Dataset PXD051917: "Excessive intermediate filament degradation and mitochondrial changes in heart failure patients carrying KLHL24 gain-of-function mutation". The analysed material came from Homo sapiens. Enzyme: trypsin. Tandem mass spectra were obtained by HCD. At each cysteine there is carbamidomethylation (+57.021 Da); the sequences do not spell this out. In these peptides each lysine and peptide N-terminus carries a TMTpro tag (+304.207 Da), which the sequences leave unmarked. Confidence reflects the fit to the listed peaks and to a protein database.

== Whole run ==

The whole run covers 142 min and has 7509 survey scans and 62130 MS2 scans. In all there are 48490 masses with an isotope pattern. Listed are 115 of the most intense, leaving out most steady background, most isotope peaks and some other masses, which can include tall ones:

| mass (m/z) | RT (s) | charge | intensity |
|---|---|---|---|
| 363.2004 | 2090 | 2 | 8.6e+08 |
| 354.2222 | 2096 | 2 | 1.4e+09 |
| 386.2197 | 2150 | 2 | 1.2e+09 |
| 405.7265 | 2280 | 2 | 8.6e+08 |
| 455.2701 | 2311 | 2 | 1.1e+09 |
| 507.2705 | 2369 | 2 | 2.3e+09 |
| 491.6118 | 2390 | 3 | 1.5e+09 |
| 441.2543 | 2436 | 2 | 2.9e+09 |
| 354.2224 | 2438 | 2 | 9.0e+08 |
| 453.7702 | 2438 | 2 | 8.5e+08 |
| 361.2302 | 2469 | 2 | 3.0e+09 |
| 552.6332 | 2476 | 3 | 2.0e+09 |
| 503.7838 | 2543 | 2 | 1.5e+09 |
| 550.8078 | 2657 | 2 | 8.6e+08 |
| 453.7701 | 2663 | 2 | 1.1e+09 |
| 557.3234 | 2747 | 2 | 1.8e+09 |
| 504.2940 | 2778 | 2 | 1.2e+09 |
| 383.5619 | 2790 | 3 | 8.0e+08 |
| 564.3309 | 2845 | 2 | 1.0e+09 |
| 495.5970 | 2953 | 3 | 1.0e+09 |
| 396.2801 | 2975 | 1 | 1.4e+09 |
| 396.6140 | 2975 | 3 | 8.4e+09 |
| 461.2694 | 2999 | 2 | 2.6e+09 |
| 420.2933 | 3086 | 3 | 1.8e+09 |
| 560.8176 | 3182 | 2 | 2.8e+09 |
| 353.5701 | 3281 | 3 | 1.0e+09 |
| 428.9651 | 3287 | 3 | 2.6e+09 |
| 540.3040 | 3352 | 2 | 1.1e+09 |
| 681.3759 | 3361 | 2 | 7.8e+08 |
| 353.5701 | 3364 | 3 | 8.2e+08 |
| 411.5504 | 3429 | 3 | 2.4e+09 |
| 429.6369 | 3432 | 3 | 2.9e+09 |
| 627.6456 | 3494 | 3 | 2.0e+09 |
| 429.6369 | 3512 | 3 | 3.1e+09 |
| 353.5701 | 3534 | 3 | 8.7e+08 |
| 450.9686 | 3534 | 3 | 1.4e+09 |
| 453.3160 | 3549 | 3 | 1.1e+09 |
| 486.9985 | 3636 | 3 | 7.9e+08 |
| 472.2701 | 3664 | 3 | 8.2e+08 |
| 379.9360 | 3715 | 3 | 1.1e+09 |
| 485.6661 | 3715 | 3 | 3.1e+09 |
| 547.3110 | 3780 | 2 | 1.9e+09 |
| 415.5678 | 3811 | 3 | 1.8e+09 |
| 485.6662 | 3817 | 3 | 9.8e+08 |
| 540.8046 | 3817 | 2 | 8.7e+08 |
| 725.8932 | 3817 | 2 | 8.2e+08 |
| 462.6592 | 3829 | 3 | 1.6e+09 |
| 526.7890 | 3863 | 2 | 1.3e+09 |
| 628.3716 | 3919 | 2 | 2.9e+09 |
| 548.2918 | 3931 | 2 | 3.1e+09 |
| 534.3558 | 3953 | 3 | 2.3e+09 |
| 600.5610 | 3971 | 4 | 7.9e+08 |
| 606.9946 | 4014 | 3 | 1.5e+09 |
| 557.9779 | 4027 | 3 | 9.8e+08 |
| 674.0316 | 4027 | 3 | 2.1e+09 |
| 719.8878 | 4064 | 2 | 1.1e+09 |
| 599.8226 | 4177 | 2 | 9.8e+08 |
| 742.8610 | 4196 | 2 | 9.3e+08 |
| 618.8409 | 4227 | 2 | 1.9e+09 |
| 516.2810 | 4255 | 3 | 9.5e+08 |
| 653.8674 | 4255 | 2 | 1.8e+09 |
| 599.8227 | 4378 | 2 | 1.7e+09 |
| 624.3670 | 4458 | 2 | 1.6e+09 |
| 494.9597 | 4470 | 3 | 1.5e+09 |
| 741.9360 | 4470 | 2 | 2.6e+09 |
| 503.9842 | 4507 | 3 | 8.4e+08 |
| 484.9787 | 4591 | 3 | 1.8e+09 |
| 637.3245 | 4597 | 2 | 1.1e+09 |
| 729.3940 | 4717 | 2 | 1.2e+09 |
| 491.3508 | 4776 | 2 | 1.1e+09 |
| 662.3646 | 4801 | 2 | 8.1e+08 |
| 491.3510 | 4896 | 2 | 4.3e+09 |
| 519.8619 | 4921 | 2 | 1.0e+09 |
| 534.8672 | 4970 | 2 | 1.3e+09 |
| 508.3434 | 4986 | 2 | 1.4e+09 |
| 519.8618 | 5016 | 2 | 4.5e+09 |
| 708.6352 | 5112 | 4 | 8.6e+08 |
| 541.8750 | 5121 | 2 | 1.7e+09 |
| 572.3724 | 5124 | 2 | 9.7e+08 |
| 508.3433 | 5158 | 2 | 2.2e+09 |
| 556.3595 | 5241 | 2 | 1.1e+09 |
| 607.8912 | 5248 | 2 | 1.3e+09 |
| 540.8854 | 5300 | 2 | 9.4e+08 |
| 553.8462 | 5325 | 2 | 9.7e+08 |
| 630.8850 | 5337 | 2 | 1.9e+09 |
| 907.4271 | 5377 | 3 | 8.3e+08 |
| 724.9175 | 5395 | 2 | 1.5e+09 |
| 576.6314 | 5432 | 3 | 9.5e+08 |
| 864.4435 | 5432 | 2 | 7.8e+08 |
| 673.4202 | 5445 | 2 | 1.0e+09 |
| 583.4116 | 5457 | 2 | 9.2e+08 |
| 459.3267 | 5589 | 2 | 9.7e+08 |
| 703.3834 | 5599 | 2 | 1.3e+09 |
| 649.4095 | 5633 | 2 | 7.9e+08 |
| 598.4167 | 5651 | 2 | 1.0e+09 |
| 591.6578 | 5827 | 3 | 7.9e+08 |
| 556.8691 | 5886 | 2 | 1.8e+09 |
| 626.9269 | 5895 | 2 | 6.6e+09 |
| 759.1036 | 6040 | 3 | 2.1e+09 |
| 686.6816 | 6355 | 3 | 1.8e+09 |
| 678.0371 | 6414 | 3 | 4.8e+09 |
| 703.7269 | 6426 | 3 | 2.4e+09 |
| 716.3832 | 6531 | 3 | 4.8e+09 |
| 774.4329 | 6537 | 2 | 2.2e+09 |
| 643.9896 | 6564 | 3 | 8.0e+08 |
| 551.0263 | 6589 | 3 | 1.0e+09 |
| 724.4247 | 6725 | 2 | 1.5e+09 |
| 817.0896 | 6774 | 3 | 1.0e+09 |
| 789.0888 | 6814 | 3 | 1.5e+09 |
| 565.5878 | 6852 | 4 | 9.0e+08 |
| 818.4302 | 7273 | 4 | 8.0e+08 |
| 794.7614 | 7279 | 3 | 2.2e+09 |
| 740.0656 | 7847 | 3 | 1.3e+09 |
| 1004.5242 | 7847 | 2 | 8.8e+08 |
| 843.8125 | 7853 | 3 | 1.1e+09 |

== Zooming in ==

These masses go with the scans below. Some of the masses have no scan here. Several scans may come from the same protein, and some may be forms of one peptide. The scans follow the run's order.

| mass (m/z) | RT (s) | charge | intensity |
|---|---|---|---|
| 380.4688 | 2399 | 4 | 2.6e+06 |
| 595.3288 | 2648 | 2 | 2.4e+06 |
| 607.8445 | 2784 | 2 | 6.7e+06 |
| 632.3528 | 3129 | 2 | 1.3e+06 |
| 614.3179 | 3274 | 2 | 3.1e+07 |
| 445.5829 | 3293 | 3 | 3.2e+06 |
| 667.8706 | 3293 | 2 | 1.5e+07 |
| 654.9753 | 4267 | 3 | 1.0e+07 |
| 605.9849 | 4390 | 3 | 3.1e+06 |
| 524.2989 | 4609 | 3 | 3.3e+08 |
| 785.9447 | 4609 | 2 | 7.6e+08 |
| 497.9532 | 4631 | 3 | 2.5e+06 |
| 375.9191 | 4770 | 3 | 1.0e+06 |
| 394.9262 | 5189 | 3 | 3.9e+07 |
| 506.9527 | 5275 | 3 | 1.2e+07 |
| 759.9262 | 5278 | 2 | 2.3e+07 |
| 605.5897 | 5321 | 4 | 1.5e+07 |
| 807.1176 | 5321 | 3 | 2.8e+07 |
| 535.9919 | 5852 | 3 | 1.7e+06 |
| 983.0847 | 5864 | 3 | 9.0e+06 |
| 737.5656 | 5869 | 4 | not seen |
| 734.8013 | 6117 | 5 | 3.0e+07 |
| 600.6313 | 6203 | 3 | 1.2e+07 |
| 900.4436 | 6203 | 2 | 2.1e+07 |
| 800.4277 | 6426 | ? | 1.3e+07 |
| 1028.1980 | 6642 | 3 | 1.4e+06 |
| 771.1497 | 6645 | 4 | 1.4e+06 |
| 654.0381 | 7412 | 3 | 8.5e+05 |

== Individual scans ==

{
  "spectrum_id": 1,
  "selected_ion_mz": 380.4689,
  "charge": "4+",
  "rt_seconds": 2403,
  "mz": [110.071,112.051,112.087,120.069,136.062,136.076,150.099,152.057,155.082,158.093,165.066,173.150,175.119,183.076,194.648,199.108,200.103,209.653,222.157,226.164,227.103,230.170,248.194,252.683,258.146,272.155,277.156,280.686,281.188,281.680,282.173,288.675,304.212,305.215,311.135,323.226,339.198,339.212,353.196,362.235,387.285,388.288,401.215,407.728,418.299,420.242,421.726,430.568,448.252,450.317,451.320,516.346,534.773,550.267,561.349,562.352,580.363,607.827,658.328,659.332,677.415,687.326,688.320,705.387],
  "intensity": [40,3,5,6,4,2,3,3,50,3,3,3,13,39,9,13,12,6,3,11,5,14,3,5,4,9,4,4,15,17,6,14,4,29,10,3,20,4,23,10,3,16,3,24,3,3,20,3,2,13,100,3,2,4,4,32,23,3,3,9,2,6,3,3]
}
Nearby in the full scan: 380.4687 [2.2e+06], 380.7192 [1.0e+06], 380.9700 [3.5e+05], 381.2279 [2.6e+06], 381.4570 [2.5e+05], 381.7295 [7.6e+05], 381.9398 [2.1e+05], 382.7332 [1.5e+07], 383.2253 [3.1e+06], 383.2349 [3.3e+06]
ID: RDEHPEK
Chance of being right: 98%
Runners-up: n/a
Matched peaks: 451.32 y(1)+, 226.16 y(1)++, 580.36 y(2)+, 677.42 y(3)+, 339.21 y(3)++, 288.68 b(2)++, 705.39 b(3)+, 353.20 b(3)++, 421.73 b(4)++, 534.77 b(6)++, 562.35 y(2)-H2O+, 281.68 y(2)-H2O++, 282.17 y(2)-NH3++, 199.11 int(PE-CO), 227.10 int(PE), 110.07 imm. H, 112.09 imm. R-NH3, 305.22 intact tag

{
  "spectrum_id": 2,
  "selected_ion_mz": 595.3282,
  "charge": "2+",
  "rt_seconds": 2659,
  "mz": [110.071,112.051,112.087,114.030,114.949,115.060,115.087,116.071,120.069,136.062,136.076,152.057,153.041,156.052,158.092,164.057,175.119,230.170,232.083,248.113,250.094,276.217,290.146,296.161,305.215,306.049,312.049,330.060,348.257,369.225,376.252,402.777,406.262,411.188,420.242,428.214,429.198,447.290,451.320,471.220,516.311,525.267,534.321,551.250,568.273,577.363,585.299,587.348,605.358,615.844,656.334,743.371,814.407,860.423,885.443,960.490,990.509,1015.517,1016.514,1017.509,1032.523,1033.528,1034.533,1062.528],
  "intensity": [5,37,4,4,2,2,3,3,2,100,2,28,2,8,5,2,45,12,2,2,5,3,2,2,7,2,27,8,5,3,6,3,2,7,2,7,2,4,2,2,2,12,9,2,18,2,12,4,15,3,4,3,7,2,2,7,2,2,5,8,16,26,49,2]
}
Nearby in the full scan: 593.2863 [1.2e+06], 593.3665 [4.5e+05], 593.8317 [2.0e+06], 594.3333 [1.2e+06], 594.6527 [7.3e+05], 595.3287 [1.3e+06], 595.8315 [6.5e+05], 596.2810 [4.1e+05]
ID: AASAPPTDR
Chance of being right: 99%
Runners-up: n/a
Matched peaks: 175.12 y(1)+, 290.15 y(2)+, 585.30 y(5)+, 656.33 y(6)+, 743.37 y(7)+, 814.41 y(8)+, 376.25 b(1)+, 447.29 b(2)+, 534.32 b(3)+, 605.36 b(4)+, 158.09 y(1)-NH3+, 471.22 y(4)-NH3+, 568.27 y(5)-NH3+, 516.31 b(3)-H2O+, 587.35 b(4)-H2O+, 348.26 a(1)+, 577.36 a(4)+, 296.16 int(PPT), 411.19 int(PPTD), 112.09 imm. R-NH3, 305.22 intact tag

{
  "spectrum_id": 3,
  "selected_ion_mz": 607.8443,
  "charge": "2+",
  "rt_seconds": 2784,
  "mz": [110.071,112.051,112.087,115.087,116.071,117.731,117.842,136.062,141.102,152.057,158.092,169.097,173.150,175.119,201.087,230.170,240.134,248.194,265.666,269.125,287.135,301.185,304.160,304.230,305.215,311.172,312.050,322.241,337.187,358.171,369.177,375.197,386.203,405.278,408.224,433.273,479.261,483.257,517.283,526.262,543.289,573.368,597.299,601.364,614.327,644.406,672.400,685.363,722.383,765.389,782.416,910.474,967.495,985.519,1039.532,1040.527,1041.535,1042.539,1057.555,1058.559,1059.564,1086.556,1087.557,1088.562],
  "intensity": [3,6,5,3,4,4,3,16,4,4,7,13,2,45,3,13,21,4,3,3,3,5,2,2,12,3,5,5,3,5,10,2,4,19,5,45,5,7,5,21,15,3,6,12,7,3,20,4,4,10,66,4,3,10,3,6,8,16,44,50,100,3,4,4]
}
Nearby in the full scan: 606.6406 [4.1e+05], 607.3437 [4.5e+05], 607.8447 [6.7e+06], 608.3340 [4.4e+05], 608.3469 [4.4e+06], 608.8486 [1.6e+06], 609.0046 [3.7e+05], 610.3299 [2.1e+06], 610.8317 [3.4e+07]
ID: QPAAPAAER
Chance of being right: 99%
Runners-up: n/a
Matched peaks: 175.12 y(1)+, 304.16 y(2)+, 375.20 y(3)+, 543.29 y(5)+, 614.33 y(6)+, 685.36 y(7)+, 782.42 y(8)+, 433.27 b(1)+, 601.36 b(3)+, 672.40 b(4)+, 158.09 y(1)-NH3+, 287.14 y(2)-NH3+, 358.17 y(3)-NH3+, 526.26 y(5)-NH3+, 597.30 y(6)-NH3+, 765.39 y(8)-NH3+, 405.28 a(1)+, 573.37 a(3)+, 644.41 a(4)+, 240.13 int(PAA), 311.17 int(AAPA), 337.19 int(PAAP), 369.18 int(PAAE), 408.22 int(PAAPA), 479.26 int(PAAPAA), 112.09 imm. R-NH3, 305.22 intact tag

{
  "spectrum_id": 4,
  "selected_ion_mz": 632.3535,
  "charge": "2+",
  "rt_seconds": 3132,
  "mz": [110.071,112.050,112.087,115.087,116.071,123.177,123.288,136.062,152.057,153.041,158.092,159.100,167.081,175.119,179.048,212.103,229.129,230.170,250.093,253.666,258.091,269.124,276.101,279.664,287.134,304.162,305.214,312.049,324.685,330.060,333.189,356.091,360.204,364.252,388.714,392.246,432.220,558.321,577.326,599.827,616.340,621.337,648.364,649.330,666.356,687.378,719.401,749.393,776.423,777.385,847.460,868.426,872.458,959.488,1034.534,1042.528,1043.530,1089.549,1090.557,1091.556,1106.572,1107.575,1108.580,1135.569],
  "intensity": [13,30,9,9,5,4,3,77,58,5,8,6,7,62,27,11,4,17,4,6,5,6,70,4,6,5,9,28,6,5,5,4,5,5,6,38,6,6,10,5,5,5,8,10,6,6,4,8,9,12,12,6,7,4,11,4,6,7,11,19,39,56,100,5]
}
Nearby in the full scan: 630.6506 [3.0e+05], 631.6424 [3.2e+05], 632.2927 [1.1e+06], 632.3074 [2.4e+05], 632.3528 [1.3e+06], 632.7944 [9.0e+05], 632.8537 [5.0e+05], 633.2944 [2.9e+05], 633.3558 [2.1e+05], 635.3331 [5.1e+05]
ID: SGQAAGALER
Chance of being right: 99%
Runners-up: n/a
Matched peaks: 175.12 y(1)+, 304.16 y(2)+, 616.34 y(6)+, 687.38 y(7)+, 872.46 y(9)+, 392.25 b(1)+, 577.33 b(3)+, 648.36 b(4)+, 719.40 b(5)+, 776.42 b(6)+, 847.46 b(7)+, 158.09 y(1)-NH3+, 287.13 y(2)-NH3+, 364.25 a(1)+, 112.09 imm. R-NH3, 305.21 intact tag

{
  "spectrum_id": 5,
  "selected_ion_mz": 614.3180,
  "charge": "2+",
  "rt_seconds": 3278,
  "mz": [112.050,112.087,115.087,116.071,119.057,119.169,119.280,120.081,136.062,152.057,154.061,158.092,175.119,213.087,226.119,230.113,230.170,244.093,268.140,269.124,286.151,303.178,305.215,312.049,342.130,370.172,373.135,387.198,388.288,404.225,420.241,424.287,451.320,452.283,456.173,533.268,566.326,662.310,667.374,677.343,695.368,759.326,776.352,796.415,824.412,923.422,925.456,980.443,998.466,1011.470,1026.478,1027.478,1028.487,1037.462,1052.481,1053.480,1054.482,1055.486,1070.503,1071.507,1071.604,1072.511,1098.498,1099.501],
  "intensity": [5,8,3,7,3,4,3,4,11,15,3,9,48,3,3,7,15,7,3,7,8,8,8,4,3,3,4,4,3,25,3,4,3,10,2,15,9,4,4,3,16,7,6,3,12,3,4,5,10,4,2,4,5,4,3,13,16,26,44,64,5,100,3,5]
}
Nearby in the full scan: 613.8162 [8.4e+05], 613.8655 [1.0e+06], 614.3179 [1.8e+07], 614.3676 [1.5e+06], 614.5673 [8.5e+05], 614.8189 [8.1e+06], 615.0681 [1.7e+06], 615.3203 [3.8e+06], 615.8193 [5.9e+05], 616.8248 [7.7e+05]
ID: FNEETQR
Chance of being right: 99%
Runners-up: n/a
Matched peaks: 175.12 y(1)+, 303.18 y(2)+, 404.23 y(3)+, 533.27 y(4)+, 662.31 y(5)+, 776.35 y(6)+, 452.28 b(1)+, 566.33 b(2)+, 695.37 b(3)+, 824.41 b(4)+, 925.46 b(5)+, 158.09 y(1)-NH3+, 286.15 y(2)-NH3+, 387.20 y(3)-NH3+, 759.33 y(6)-NH3+, 424.29 a(1)+, 667.37 a(3)+, 796.42 a(4)+, 373.14 int(NEE), 112.09 imm. R-NH3, 120.08 imm. F, 305.22 intact tag

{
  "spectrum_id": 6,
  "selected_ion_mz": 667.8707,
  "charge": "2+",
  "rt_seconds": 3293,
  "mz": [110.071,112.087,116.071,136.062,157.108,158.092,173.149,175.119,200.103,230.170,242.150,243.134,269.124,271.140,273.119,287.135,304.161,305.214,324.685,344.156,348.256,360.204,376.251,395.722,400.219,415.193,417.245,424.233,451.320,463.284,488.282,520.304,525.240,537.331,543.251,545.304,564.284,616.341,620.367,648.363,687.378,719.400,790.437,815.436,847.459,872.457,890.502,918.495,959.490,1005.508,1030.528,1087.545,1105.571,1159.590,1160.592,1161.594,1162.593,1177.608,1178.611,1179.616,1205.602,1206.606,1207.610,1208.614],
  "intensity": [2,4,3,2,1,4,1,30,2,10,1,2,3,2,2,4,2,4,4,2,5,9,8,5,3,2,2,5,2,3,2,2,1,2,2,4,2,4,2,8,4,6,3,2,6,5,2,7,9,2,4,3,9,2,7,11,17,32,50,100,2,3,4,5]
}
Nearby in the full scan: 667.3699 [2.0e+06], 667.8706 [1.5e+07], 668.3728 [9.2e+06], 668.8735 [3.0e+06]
Relative to scan 4, this peptide measures about 71.03 Da heavier. The peaks in common include that scan's y(1)+, y(2)+, y(6)+, y(7)+ and y(9)+. Moved by the same mass: scan 4's b(1)+ to 463.28 (b(2)+ here), b(3)+ to 648.36 (b(4)+ here), b(4)+ to 719.40 (b(5)+ here), b(5)+ to 790.44 (b(6)+ here), b(6)+ to 847.46 (b(7)+ here).
ID: ASGQAAGALER
Chance of being right: 99%
Runners-up: n/a
Matched peaks: 175.12 y(1)+, 304.16 y(2)+, 417.25 y(3)+, 488.28 y(4)+, 545.30 y(5)+, 616.34 y(6)+, 687.38 y(7)+, 815.44 y(8)+, 872.46 y(9)+, 959.49 y(10)+, 376.25 b(1)+, 463.28 b(2)+, 520.30 b(3)+, 648.36 b(4)+, 719.40 b(5)+, 790.44 b(6)+, 847.46 b(7)+, 918.50 b(8)+, 157.11 y(1)-H2O+, 158.09 y(1)-NH3+, 287.14 y(2)-NH3+, 400.22 y(3)-NH3+, 348.26 a(1)+, 620.37 a(4)+, 890.50 a(8)+, 200.10 int(AAG), 242.15 int(GAL), 271.14 int(QAA), 273.12 int(SGQ), 344.16 int(SGQA), 112.09 imm. R-NH3, 305.21 intact tag

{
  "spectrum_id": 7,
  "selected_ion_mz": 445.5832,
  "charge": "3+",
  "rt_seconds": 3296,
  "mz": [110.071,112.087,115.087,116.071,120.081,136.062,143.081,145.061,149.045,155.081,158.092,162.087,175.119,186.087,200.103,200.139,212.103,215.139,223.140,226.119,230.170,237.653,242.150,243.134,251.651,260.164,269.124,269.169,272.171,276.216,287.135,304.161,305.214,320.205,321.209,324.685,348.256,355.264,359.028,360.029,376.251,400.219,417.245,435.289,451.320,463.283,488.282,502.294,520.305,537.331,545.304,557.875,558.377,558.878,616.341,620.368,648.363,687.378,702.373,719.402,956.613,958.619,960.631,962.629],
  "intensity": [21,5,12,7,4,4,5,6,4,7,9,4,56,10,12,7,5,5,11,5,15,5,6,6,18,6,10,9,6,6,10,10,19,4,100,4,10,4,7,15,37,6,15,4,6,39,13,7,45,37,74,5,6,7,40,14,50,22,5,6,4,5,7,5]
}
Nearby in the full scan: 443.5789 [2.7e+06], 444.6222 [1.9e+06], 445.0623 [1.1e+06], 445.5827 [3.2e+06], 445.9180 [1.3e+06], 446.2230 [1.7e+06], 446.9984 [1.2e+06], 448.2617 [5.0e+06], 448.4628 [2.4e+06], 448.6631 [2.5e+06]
The same neutral mass as scan 6, in a different charge state and at about the same time. Recurring here: scan 6's b(5)+, y(1)+, y(2)+, y(3)+, y(4)+, y(5)+, y(6)+ and y(7)+.
ID: ASGQAAGALER
Chance of being right: 99%
Runners-up: n/a
Matched peaks: 175.12 y(1)+, 304.16 y(2)+, 417.25 y(3)+, 488.28 y(4)+, 545.30 y(5)+, 616.34 y(6)+, 687.38 y(7)+, 376.25 b(1)+, 463.28 b(2)+, 520.31 b(3)+, 648.36 b(4)+, 719.40 b(5)+, 158.09 y(1)-NH3+, 287.14 y(2)-NH3+, 400.22 y(3)-NH3+, 502.29 b(3)-H2O+, 702.37 b(5)-NH3+, 348.26 a(1)+, 435.29 a(2)+, 620.37 a(4)+, 115.09 int(AA-CO), 143.08 int(AA), 145.06 int(SG), 186.09 int(GQ), 200.10 int(QA), 215.14 int(LE-CO), 242.15 int(GAL), 243.13 int(LE), 112.09 imm. R-NH3, 305.21 intact tag

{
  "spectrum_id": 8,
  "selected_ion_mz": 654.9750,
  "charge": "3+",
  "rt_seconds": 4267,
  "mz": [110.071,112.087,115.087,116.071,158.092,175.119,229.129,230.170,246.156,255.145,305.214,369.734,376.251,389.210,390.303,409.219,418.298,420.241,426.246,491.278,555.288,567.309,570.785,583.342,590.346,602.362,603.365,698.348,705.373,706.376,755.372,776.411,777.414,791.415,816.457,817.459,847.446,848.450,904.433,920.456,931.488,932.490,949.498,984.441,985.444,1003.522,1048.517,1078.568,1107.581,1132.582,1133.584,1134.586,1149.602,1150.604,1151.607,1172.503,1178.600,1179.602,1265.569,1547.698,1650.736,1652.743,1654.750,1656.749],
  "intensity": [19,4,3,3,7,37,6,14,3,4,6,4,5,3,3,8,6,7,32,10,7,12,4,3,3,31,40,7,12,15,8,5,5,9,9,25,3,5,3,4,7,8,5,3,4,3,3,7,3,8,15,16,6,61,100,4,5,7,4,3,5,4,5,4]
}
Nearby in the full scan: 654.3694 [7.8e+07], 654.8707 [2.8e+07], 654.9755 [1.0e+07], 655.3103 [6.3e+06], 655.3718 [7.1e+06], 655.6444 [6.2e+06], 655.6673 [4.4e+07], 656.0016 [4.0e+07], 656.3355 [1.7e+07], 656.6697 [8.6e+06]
ID: DFMGCQEHVEPGPR
Chance of being right: 99%
Runners-up: n/a
Matched peaks: 175.12 y(1)+, 426.25 y(4)+, 555.29 y(5)+, 791.42 y(7)+, 920.46 y(8)+, 1048.52 y(9)+, 1265.57 y(11)+, 420.24 b(1)+, 567.31 b(2)+, 698.35 b(3)+, 755.37 b(4)+, 1172.50 b(7)+, 158.09 y(1)-NH3+, 255.15 y(2)-NH3+, 409.22 y(4)-NH3+, 110.07 imm. H, 112.09 imm. R-NH3, 305.21 intact tag
Another precursor seems to contribute: ADVDAATLAR, charge 2, m/z 653.87; its peaks: 246.16 y(2)+, 491.28 b(2)+, 590.35 b(3)+, 602.36 y(6)+, 705.37 b(4)+, 776.41 b(5)+, 816.46 y(8)+, 847.45 b(6)+, 931.49 y(9)+

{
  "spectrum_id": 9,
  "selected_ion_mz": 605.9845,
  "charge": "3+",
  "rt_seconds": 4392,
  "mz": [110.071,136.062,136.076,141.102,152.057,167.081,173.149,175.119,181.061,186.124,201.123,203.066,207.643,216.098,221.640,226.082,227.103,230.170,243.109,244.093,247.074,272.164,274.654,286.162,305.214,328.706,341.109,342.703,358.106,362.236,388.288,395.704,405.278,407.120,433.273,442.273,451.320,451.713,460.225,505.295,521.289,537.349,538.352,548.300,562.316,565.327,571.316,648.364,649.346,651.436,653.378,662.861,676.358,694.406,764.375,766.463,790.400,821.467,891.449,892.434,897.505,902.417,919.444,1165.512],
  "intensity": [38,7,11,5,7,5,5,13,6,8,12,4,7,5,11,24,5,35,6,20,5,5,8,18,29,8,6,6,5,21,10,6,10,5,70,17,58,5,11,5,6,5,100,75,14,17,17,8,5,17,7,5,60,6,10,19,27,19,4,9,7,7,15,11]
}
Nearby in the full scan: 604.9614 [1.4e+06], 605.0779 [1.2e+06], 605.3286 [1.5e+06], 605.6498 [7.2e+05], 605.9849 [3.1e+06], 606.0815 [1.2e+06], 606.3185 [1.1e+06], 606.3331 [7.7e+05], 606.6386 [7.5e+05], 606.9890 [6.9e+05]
ID: GADQNEMDISK
Chance of being right: 99%
Runners-up: n/a
Matched peaks: 451.32 y(1)+, 538.35 y(2)+, 651.44 y(3)+, 766.46 y(4)+, 897.51 y(5)+, 362.24 b(1)+, 433.27 b(2)+, 548.30 b(3)+, 676.36 b(4)+, 790.40 b(5)+, 919.44 b(6)+, 1165.51 b(8)+, 902.42 b(6)-NH3+, 405.28 a(2)+, 648.36 a(4)+, 891.45 a(6)+, 201.12 int(IS), 216.10 int(DQ-CO), 243.11 int(QN), 244.09 int(DQ), 247.07 int(MD), 305.21 intact tag

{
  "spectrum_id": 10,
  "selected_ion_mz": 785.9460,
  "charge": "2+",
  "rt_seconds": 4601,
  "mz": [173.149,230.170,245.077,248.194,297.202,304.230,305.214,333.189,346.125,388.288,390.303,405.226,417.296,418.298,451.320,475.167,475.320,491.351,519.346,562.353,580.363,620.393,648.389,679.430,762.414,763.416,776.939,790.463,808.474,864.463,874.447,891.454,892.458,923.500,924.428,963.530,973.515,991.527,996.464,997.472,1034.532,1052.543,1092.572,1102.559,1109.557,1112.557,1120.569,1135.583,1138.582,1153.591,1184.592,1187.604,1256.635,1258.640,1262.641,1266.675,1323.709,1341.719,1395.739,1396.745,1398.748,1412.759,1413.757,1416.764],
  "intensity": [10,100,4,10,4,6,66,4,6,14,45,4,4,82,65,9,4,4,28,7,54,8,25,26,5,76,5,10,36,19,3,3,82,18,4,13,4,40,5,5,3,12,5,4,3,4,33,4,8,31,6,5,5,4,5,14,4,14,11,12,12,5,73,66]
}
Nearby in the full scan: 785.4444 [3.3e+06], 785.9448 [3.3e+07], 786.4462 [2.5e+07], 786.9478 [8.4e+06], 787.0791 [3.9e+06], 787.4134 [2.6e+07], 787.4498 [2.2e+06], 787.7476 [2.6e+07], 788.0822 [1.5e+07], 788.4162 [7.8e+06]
ID: LTEDEVEK
Chance of being right: 99%
Runners-up: n/a
Matched peaks: 451.32 y(1)+, 580.36 y(2)+, 679.43 y(3)+, 808.47 y(4)+, 923.50 y(5)+, 1052.54 y(6)+, 1153.59 y(7)+, 418.30 b(1)+, 519.35 b(2)+, 648.39 b(3)+, 763.42 b(4)+, 892.46 b(5)+, 991.53 b(6)+, 1120.57 b(7)+, 562.35 y(2)-H2O+, 790.46 y(4)-H2O+, 1034.53 y(6)-H2O+, 1135.58 y(7)-H2O+, 874.45 b(5)-H2O+, 973.52 b(6)-H2O+, 1102.56 b(7)-H2O+, 390.30 a(1)+, 491.35 a(2)+, 620.39 a(3)+, 864.46 a(5)+, 963.53 a(6)+, 1092.57 a(7)+, 776.94 parent-H2O++, 245.08 int(ED), 346.13 int(TED), 475.17 int(TEDE), 305.21 intact tag

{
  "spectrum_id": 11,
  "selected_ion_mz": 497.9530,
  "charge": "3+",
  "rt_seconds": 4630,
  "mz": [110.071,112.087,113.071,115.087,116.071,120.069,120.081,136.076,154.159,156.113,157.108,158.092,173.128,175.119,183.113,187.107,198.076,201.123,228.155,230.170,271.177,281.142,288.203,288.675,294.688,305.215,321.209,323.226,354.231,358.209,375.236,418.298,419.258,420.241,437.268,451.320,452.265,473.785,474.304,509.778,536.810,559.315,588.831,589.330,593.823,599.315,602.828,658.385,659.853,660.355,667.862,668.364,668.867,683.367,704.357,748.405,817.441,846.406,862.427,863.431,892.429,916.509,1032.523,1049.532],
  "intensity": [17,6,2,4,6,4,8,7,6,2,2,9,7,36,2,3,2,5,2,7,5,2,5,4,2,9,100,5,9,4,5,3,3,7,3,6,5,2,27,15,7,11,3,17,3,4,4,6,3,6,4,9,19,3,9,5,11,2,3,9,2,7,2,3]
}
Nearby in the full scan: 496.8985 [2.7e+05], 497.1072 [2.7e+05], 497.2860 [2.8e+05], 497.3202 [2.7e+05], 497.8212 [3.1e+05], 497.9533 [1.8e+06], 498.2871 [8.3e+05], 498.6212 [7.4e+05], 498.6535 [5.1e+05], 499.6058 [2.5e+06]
ID: DRVLDDVSIR
Chance of being right: 99%
Runners-up: n/a
Matched peaks: 175.12 y(1)+, 288.20 y(2)+, 375.24 y(3)+, 474.30 y(4)+, 589.33 y(5)+, 704.36 y(6)+, 817.44 y(7)+, 916.51 y(8)+, 536.81 y(9)++, 420.24 b(1)+, 288.68 b(2)++, 452.27 b(5)++, 509.78 b(6)++, 559.32 b(7)++, 602.83 b(8)++, 157.11 y(1)-H2O+, 158.09 y(1)-NH3+, 271.18 y(2)-NH3+, 358.21 y(3)-NH3+, 658.39 b(3)-NH3+, 593.82 b(8)-H2O++, 112.09 imm. R-NH3, 305.22 intact tag

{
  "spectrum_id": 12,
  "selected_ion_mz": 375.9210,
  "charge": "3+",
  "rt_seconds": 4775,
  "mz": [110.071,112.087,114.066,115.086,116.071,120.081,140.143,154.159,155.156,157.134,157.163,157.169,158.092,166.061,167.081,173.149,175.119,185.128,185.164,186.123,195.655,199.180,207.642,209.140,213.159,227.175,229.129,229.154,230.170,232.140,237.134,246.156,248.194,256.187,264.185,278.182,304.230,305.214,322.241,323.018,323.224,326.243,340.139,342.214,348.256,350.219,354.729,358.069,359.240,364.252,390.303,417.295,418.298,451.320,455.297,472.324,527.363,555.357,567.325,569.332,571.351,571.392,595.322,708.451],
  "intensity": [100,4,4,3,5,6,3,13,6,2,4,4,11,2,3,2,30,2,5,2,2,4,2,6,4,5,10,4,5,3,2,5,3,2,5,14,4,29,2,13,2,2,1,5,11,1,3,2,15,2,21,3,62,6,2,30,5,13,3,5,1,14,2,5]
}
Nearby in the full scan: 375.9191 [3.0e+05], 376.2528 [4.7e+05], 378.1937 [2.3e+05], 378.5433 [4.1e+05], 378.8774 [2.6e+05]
ID: IHVILAR
Chance of being right: 90%
Runners-up: n/a
Matched peaks: 175.12 y(1)+, 246.16 y(2)+, 359.24 y(3)+, 472.32 y(4)+, 571.39 y(5)+, 708.45 y(6)+, 354.73 y(6)++, 418.30 b(1)+, 555.36 b(2)+, 278.18 b(2)++, 158.09 y(1)-NH3+, 229.13 y(2)-NH3+, 342.21 y(3)-NH3+, 455.30 y(4)-NH3+, 390.30 a(1)+, 527.36 a(2)+, 157.13 int(LA-CO), 185.13 int(LA), 185.16 int(VI-CO), 199.18 int(IL-CO), 209.14 int(HV-CO), 213.16 int(VI), 227.18 int(IL), 237.13 int(HV), 326.24 int(VIL), 350.22 int(HVI), 110.07 imm. H, 112.09 imm. R-NH3, 305.21 intact tag

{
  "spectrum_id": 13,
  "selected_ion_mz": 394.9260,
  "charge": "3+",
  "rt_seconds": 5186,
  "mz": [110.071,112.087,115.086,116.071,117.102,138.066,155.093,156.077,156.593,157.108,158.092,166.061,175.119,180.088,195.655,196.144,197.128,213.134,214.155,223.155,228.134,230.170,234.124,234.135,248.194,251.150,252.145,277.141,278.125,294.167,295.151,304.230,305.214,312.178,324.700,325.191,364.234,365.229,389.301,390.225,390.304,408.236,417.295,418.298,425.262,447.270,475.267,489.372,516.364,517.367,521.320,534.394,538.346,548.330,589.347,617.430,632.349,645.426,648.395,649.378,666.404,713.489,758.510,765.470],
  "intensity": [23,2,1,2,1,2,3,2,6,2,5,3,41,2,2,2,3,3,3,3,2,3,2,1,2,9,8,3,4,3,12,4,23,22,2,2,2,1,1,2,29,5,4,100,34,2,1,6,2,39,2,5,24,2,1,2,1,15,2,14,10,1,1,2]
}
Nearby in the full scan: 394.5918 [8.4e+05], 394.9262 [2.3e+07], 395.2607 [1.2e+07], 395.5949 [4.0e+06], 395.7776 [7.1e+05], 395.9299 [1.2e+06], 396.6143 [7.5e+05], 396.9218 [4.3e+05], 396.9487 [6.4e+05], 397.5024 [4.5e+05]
ID: LVQILHR
Chance of being right: 99%
Runners-up: n/a
Matched peaks: 175.12 y(1)+, 312.18 y(2)+, 156.59 y(2)++, 425.26 y(3)+, 213.13 y(3)++, 538.35 y(4)+, 666.40 y(5)+, 765.47 y(6)+, 418.30 b(1)+, 517.37 b(2)+, 645.43 b(3)+, 758.51 b(4)+, 157.11 y(1)-H2O+, 158.09 y(1)-NH3+, 294.17 y(2)-H2O+, 295.15 y(2)-NH3+, 408.24 y(3)-NH3+, 521.32 y(4)-NH3+, 649.38 y(5)-NH3+, 325.19 y(5)-NH3++, 390.30 a(1)+, 489.37 a(2)+, 617.43 a(3)+, 223.16 int(LH-CO), 228.13 int(VQ), 251.15 int(LH), 364.23 int(ILH), 110.07 imm. H, 112.09 imm. R-NH3, 305.21 intact tag

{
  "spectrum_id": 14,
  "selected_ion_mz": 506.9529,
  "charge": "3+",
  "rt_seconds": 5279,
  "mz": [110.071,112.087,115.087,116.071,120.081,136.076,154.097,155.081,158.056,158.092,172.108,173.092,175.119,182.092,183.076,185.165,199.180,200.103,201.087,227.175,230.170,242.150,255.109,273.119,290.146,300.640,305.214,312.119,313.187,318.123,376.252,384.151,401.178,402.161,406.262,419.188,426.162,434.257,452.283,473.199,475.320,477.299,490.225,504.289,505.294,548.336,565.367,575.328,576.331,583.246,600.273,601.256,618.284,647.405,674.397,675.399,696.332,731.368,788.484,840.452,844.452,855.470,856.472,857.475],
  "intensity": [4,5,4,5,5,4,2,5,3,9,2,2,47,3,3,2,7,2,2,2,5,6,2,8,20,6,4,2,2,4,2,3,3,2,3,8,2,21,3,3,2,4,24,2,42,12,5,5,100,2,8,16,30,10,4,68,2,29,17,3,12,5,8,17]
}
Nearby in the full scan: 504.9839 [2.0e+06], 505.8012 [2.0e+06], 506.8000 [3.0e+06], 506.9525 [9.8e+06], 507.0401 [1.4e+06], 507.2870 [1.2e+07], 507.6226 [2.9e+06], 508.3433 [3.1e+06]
ID: EAAVLLQAEDR
Chance of being right: 99%
Runners-up: n/a
Matched peaks: 175.12 y(1)+, 290.15 y(2)+, 419.19 y(3)+, 490.23 y(4)+, 618.28 y(5)+, 731.37 y(6)+, 844.45 y(7)+, 434.26 b(1)+, 505.29 b(2)+, 576.33 b(3)+, 675.40 b(4)+, 788.48 b(5)+, 158.09 y(1)-NH3+, 273.12 y(2)-NH3+, 401.18 y(3)-H2O+, 402.16 y(3)-NH3+, 473.20 y(4)-NH3+, 600.27 y(5)-H2O+, 601.26 y(5)-NH3+, 300.64 y(5)-H2O++, 406.26 a(1)+, 477.30 a(2)+, 548.34 a(3)+, 647.41 a(4)+, 172.11 int(QA-CO), 173.09 int(AE-CO), 183.08 int(AE-H2O), 199.18 int(LL-CO), 200.10 int(QA), 201.09 int(AE), 227.18 int(LL), 242.15 int(LQ), 313.19 int(LQA), 112.09 imm. R-NH3, 305.21 intact tag

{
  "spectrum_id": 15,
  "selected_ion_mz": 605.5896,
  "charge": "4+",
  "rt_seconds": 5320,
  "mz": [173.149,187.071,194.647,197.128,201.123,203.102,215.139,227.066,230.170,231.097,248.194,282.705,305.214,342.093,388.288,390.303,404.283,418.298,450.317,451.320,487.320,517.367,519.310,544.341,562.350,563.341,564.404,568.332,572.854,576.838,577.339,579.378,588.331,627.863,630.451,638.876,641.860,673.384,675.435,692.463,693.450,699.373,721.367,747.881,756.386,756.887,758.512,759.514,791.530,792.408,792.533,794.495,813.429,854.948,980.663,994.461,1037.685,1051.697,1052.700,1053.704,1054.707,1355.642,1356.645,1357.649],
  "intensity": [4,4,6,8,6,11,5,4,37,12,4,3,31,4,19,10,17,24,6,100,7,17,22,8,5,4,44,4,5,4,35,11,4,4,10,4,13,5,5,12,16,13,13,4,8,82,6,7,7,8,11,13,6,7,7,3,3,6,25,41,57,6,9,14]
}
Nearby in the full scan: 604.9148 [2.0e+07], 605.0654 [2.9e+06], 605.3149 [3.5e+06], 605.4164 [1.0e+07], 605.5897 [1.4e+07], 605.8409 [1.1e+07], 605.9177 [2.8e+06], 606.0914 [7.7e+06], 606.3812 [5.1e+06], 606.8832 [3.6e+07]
ID: VDSDKEDDITELK
Chance of being right: 99%
Runners-up: n/a
Matched peaks: 451.32 y(1)+, 564.40 y(2)+, 282.71 y(2)++, 693.45 y(3)+, 794.50 y(4)+, 404.28 b(1)+, 519.31 b(2)+, 721.37 b(4)+, 577.34 b(5)++, 641.86 b(6)++, 699.37 b(7)++, 756.89 b(8)++, 813.43 b(9)++, 675.44 y(3)-H2O+, 588.33 b(3)-H2O+, 568.33 b(5)-H2O++, 747.88 b(8)-H2O++, 854.95 b(10)-H2O++, 197.13 int(IT-H2O), 203.10 int(TE-CO), 215.14 int(IT), 231.10 int(TE), 544.34 int(KE-H2O), 562.35 int(KE), 792.41 int(DKED), 305.21 intact tag

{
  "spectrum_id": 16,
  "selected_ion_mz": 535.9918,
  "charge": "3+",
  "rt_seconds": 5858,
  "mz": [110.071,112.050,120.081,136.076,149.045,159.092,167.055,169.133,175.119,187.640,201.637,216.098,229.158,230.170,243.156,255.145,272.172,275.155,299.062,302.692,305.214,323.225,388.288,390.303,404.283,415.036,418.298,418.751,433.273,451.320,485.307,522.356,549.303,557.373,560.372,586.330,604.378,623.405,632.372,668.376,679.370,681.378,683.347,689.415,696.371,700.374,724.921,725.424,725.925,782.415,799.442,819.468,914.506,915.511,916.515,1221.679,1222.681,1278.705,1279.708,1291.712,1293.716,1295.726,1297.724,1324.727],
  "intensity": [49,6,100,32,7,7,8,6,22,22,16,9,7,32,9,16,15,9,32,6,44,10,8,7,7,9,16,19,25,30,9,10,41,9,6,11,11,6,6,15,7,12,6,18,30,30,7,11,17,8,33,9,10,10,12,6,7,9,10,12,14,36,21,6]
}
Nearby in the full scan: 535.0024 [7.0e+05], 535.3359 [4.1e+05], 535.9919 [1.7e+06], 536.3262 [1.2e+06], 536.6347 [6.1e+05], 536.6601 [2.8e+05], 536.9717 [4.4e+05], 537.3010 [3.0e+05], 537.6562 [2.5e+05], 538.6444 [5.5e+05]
ID: LRFDFTAK
Chance of being right: 98%
Runners-up: n/a
Matched peaks: 451.32 y(1)+, 522.36 y(2)+, 623.41 y(3)+, 418.30 b(1)+, 418.75 b(4)++, 586.33 y(7)-NH3++, 557.37 b(2)-NH3+, 819.47 b(4)-NH3+, 390.30 a(1)+, 120.08 imm. F, 305.21 intact tag

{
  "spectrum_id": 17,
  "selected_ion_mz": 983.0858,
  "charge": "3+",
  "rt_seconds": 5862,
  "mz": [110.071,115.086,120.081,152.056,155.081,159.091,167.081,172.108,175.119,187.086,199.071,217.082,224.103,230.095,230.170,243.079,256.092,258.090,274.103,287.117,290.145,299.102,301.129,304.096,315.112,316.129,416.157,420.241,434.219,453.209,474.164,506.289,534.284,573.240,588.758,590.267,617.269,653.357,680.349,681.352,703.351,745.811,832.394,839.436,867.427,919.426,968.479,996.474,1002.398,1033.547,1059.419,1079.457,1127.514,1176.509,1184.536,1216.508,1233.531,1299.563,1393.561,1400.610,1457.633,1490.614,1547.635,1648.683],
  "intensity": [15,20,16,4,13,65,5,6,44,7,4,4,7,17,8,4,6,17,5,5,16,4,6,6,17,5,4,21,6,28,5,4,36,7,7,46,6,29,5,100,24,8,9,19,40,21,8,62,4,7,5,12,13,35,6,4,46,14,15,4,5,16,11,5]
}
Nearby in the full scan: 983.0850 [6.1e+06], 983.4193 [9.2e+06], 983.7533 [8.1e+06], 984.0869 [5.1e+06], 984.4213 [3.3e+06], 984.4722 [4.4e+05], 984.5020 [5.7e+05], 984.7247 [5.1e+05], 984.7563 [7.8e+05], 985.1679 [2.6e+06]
ID: DNFWEMGDTGPCGPCSEIHYDR
Chance of being right: 99%
Runners-up: n/a
Matched peaks: 175.12 y(1)+, 290.15 y(2)+, 453.21 y(3)+, 590.27 y(4)+, 703.35 y(5)+, 832.39 y(6)+, 919.43 y(7)+, 1079.46 y(8)+, 1176.51 y(9)+, 588.76 y(9)++, 1233.53 y(10)+, 617.27 y(10)++, 1393.56 y(11)+, 1490.61 y(12)+, 745.81 y(12)++, 1547.64 y(13)+, 1648.68 y(14)+, 420.24 b(1)+, 534.28 b(2)+, 681.35 b(3)+, 867.43 b(4)+, 996.47 b(5)+, 1127.51 b(6)+, 1184.54 b(7)+, 1299.56 b(8)+, 1400.61 b(9)+, 1457.63 b(10)+, 573.24 y(4)-NH3+, 1216.51 y(10)-NH3+, 506.29 a(2)+, 653.36 a(3)+, 839.44 a(4)+, 968.48 a(5)+, 155.08 int(GP), 199.07 int(DT-H2O), 217.08 int(DT), 230.10 int(PC-CO), 256.09 int(GDT-H2O), 258.09 int(PC), 274.10 int(GDT), 301.13 int(HY), 304.10 int(MGD), 315.11 int(GPC), 316.13 int(WE), 416.16 int(HYD), 474.16 int(PCSE), 110.07 imm. H, 120.08 imm. F, 159.09 imm. W

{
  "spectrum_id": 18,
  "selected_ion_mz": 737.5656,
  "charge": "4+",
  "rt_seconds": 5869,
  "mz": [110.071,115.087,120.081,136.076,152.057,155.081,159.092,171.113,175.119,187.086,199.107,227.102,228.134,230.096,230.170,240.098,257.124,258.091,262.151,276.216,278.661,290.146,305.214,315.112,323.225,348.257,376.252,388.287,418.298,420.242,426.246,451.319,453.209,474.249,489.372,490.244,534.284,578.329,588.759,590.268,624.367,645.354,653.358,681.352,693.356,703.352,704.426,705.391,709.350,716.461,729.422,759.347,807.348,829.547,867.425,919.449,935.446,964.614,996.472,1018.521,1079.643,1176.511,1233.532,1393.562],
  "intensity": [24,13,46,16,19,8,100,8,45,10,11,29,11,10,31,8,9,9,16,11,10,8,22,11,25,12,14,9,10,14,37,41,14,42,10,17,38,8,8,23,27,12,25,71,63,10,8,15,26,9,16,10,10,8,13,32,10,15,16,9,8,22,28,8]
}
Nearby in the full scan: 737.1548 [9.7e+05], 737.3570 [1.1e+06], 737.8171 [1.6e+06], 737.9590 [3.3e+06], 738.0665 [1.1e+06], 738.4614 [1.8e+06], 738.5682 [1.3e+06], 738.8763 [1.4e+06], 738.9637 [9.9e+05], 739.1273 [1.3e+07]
Same neutral mass as scan 17, at another charge and at about the same time. Shared peaks include scan 17's y(2)+, y(3)+, y(4)+, y(5)+, y(9)+, y(9)++, y(10)+ and y(11)+.
ID: DNFWEMGDTGPCGPCSEIHYDR
Chance of being right: 99%
Runners-up: n/a
Matched peaks: 175.12 y(1)+, 290.15 y(2)+, 453.21 y(3)+, 590.27 y(4)+, 703.35 y(5)+, 1176.51 y(9)+, 588.76 y(9)++, 1233.53 y(10)+, 1393.56 y(11)+, 420.24 b(1)+, 534.28 b(2)+, 681.35 b(3)+, 867.43 b(4)+, 996.47 b(5)+, 653.36 a(3)+, 155.08 int(GP), 230.10 int(PC-CO), 258.09 int(PC), 315.11 int(GPC), 110.07 imm. H, 120.08 imm. F, 136.08 imm. Y, 159.09 imm. W, 305.21 intact tag

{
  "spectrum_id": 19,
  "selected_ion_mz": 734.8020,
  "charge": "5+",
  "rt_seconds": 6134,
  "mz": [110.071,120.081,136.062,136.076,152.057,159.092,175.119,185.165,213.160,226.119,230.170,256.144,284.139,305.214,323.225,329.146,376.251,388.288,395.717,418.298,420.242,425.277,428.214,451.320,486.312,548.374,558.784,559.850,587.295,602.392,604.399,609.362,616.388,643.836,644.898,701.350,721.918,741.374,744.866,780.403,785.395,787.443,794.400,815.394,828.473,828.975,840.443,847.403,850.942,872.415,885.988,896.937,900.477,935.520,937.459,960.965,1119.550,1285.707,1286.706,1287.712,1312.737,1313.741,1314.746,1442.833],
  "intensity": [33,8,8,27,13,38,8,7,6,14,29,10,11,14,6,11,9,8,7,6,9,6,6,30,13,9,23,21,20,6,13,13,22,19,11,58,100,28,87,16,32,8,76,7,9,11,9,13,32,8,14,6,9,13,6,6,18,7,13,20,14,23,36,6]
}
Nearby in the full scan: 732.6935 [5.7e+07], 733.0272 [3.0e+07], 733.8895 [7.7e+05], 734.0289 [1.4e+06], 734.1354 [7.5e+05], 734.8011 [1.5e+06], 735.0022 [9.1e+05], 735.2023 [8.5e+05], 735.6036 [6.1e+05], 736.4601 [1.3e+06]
ID: DRPQEADGIDSVIVVDNVPQVGPDRLEK selected as M+1
Chance of being right: 99%
Runners-up: n/a
Matched peaks: 451.32 y(1)+, 425.28 y(4)++, 609.36 y(8)++, 1442.83 y(10)+, 721.92 y(10)++, 828.47 y(12)++, 885.99 y(13)++, 935.52 y(14)++, 420.24 b(1)+, 558.78 b(7)++, 587.30 b(8)++, 643.84 b(9)++, 701.35 b(10)++, 744.87 b(11)++, 794.40 b(12)++, 850.94 b(13)++, 900.48 b(14)++, 785.40 b(12)-H2O++, 185.17 int(VI-CO), 213.16 int(VI), 226.12 int(PQ), 329.15 int(QEA), 428.21 int(VVDN), 305.21 intact tag, 828.98 y(12)++ isotope

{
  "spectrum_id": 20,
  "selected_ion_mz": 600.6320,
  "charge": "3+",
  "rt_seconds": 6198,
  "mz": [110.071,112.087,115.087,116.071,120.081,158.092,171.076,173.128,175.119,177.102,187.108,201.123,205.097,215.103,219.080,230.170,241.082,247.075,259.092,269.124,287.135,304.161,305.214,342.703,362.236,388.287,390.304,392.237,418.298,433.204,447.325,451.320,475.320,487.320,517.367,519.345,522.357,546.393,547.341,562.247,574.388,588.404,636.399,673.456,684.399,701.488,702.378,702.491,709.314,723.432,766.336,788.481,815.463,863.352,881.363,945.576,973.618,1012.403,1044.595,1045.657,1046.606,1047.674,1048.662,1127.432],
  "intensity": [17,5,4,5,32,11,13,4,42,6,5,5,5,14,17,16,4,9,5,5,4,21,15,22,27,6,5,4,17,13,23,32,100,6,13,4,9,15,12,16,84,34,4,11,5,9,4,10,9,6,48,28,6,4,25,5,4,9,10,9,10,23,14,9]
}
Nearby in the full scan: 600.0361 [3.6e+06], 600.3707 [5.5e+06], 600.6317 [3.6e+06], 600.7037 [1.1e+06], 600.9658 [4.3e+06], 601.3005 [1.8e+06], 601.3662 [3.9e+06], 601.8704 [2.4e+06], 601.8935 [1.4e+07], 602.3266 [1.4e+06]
ID: GLVVDMDGFEEER
Chance of being right: 99%
Runners-up: n/a
Matched peaks: 175.12 y(1)+, 304.16 y(2)+, 433.20 y(3)+, 562.25 y(4)+, 709.31 y(5)+, 766.34 y(6)+, 881.36 y(7)+, 1012.40 y(8)+, 1127.43 y(9)+, 362.24 b(1)+, 475.32 b(2)+, 574.39 b(3)+, 673.46 b(4)+, 788.48 b(5)+, 158.09 y(1)-NH3+, 287.14 y(2)-NH3+, 863.35 y(7)-H2O+, 447.33 a(2)+, 546.39 a(3)+, 177.10 int(GF-CO), 187.11 int(VD-CO), 205.10 int(GF), 215.10 int(VD), 219.08 int(DM-CO), 241.08 int(EE-H2O), 247.08 int(DM), 259.09 int(EE), 112.09 imm. R-NH3, 120.08 imm. F, 305.21 intact tag
Another precursor seems to contribute: IVALSSSLSNAK, charge 3, m/z 600.04; its peaks: 451.32 y(1)+, 517.37 b(2)+, 522.36 y(2)+, 588.40 b(3)+, 636.40 y(3)+, 701.49 b(4)+, 723.43 y(4)+

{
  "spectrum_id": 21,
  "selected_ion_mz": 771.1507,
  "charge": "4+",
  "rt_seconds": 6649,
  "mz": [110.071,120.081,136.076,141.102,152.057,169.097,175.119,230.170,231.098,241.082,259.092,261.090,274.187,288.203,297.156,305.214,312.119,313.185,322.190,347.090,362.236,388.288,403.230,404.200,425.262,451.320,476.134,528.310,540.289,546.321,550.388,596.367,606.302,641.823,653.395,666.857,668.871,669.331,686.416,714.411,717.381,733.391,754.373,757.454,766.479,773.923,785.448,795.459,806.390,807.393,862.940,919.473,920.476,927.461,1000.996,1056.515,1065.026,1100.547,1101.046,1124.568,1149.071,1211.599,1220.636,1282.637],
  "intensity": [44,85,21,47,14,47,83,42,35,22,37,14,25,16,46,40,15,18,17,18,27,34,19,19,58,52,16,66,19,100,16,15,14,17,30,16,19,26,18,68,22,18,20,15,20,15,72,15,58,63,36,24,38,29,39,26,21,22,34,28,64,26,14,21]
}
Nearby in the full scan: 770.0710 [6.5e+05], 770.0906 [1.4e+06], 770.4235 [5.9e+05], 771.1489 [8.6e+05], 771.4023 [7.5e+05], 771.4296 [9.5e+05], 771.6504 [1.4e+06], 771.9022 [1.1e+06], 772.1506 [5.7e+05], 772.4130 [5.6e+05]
ID: GPSPAAPAQFECVEVALEEGAAPARPR
Chance of being right: 99%
Runners-up: n/a
Matched peaks: 175.12 y(1)+, 596.37 y(5)+, 795.46 y(8)+, 668.87 y(13)++, 733.39 y(14)++, 862.94 y(16)++, 927.46 y(17)++, 1001.00 y(18)++, 1065.03 y(19)++, 1100.55 y(20)++, 1149.07 y(21)++, 362.24 b(1)+, 546.32 b(3)+, 714.41 b(5)+, 785.45 b(6)+, 1220.64 y(12)-NH3+, 773.92 y(15)-H2O++, 1056.52 y(19)-NH3++, 1211.60 y(23)-NH3++, 528.31 b(3)-H2O+, 686.42 a(5)+, 757.45 a(6)+, 141.10 int(PA-CO), 169.10 int(PA), 231.10 int(EE-CO), 241.08 int(EE-H2O), 259.09 int(EE), 297.16 int(PAQ), 120.08 imm. F, 305.21 intact tag, 1101.05 y(20)++ isotope

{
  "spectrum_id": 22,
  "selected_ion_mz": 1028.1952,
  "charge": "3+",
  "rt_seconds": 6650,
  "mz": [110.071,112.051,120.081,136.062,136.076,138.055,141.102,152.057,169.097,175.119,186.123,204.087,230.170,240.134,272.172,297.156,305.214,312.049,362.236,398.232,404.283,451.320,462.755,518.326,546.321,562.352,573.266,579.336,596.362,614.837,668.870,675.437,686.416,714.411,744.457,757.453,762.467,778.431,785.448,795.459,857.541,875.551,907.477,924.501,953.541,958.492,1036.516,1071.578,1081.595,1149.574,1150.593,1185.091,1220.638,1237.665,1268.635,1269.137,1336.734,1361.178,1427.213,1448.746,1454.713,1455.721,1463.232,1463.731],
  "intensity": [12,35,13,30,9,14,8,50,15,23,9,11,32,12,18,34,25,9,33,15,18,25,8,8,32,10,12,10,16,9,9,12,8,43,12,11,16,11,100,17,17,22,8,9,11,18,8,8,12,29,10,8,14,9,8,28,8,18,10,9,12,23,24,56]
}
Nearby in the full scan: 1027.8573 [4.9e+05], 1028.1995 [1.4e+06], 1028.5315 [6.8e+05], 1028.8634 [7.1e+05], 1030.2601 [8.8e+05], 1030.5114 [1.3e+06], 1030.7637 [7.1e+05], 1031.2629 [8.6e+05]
ID: GPSPAAPAQFECVEVALEEGAAPARPR selected as M+1
Chance of being right: 99%
Runners-up: n/a
Matched peaks: 175.12 y(1)+, 272.17 y(2)+, 596.36 y(5)+, 795.46 y(8)+, 398.23 y(8)++, 924.50 y(9)+, 462.76 y(9)++, 1237.67 y(12)+, 1336.73 y(13)+, 668.87 y(13)++, 1268.64 y(24)++, 362.24 b(1)+, 546.32 b(3)+, 714.41 b(5)+, 785.45 b(6)+, 953.54 b(8)+, 1081.60 b(9)+, 579.34 y(5)-NH3+, 778.43 y(8)-NH3+, 907.48 y(9)-NH3+, 1036.52 y(10)-NH3+, 1220.64 y(12)-NH3+, 1448.75 y(14)-NH3+, 518.33 a(3)+, 686.42 a(5)+, 757.45 a(6)+, 240.13 int(PAA), 297.16 int(PAQ), 573.27 int(PAQFE), 120.08 imm. F, 305.21 intact tag, 1269.14 y(24)++ isotope

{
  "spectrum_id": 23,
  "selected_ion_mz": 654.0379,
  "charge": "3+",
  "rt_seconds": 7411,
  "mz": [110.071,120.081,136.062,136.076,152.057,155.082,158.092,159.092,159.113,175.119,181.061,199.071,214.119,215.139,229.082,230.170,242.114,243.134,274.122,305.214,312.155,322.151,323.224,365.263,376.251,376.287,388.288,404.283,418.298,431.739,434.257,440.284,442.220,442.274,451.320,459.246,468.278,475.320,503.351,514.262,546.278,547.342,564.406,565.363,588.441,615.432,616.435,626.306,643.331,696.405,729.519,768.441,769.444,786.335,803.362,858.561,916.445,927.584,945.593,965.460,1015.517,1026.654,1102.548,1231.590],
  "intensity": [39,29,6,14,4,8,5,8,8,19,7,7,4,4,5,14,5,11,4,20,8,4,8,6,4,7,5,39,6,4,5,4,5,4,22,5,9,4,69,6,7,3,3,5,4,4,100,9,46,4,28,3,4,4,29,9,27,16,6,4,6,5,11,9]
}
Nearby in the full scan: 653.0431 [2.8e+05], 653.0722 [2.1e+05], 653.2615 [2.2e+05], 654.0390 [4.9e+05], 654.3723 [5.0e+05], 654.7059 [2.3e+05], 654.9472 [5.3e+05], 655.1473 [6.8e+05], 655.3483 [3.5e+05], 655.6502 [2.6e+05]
ID: VVIIESVLCPSHFR
Chance of being right: 99%
Runners-up: n/a
Matched peaks: 175.12 y(1)+, 459.25 y(3)+, 546.28 y(4)+, 643.33 y(5)+, 803.36 y(6)+, 916.45 y(7)+, 1015.52 y(8)+, 1102.55 y(9)+, 1231.59 y(10)+, 404.28 b(1)+, 503.35 b(2)+, 616.44 b(3)+, 729.52 b(4)+, 858.56 b(5)+, 945.59 b(6)+, 158.09 y(1)-NH3+, 442.22 y(3)-NH3+, 626.31 y(5)-NH3+, 786.34 y(6)-NH3+, 927.58 b(6)-H2O+, 1026.65 b(7)-H2O+, 376.29 a(1)+, 588.44 a(3)+, 215.14 int(IE-CO), 243.13 int(IE), 274.12 int(LC), 322.15 int(PSH), 110.07 imm. H, 120.08 imm. F, 305.21 intact tag

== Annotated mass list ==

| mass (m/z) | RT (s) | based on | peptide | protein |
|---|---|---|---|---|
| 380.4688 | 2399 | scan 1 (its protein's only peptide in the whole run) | RDEHPEK | DGKD (rests on one peptide) |
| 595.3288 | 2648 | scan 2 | AASAPPTDR | PROB1 |
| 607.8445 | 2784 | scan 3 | QPAAPAAER | BPTF |
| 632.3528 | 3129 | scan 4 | SGQAAGALER | MLYCD |
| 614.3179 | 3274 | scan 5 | FNEETQR | MMP15 |
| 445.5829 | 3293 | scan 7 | ASGQAAGALER | MLYCD |
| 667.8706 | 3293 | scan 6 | ASGQAAGALER | MLYCD |
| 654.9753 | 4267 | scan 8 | DFMGCQEHVEPGPR | MMP15 |
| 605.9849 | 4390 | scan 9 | GADQNEMDISK | BPTF |
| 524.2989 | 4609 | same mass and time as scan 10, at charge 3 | LTEDEVEK | MYL3 |
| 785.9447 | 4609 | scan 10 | LTEDEVEK | MYL3 |
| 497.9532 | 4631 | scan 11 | DRVLDDVSIR | BPTF |
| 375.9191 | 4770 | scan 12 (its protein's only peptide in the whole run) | IHVILAR | PCTP (rests on one peptide) |
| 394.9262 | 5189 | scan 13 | LVQILHR | RAP1GDS1 |
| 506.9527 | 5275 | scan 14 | EAAVLLQAEDR | MLYCD |
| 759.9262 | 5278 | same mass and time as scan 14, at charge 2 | EAAVLLQAEDR | MLYCD |
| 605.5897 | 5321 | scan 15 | VDSDKEDDITELK | RAP1GDS1 |
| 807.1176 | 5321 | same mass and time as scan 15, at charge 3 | VDSDKEDDITELK | RAP1GDS1 |
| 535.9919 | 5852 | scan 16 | LRFDFTAK | AARS1 |
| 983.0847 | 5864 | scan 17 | DNFWEMGDTGPCGPCSEIHYDR | AARS1 |
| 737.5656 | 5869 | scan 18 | DNFWEMGDTGPCGPCSEIHYDR | AARS1 |
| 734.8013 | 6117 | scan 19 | DRPQEADGIDSVIVVDNVPQVGPDRLEK selected as M+1 | EIF3B |
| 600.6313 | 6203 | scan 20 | GLVVDMDGFEEER | AARS1 |
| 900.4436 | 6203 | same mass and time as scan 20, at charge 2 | GLVVDMDGFEEER | AARS1 |
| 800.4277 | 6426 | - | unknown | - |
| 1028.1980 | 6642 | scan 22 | GPSPAAPAQFECVEVALEEGAAPARPR selected as M+1 | PROB1 |
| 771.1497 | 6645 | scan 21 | GPSPAAPAQFECVEVALEEGAAPARPR | PROB1 |
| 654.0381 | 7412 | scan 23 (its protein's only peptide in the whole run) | VVIIESVLCPSHFR | ACTR10 (rests on one peptide) |

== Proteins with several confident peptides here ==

- Scans 2, 21 and 22: 2 peptides of Proline-rich basic protein 1 (PROB1, E7EW31). These scans cover residues 177-203 and 853-861 of its 1015 residues.
- Scans 3, 9 and 11: 3 peptides of Nucleosome-remodeling factor subunit BPTF (BPTF, Q12830). These scans cover residues 11-19, 1106-1116 and 1290-1299 of its 3046 residues.
- Scans 4, 6, 7 and 14: 3 peptides of Malonyl-CoA decarboxylase, mitochondrial (MLYCD, O95822). These scans cover residues 28-38 and 118-128 of its 493 residues.
- Scans 5 and 8: 2 peptides of Matrix metalloproteinase-15 (MMP15, P51511). These scans cover residues 489-495 and 555-568 of its 669 residues.
- Scans 13 and 15: 2 peptides of Rap1 GTPase-GDP dissociation stimulator 1 (RAP1GDS1, P52306). These scans cover residues 278-290 and 534-540 of its 607 residues.
- Scans 16, 17, 18 and 20: 3 peptides of Alanine--tRNA ligase, cytoplasmic (AARS1, P49588). These scans cover residues 173-194, 433-445 and 634-641 of its 968 residues.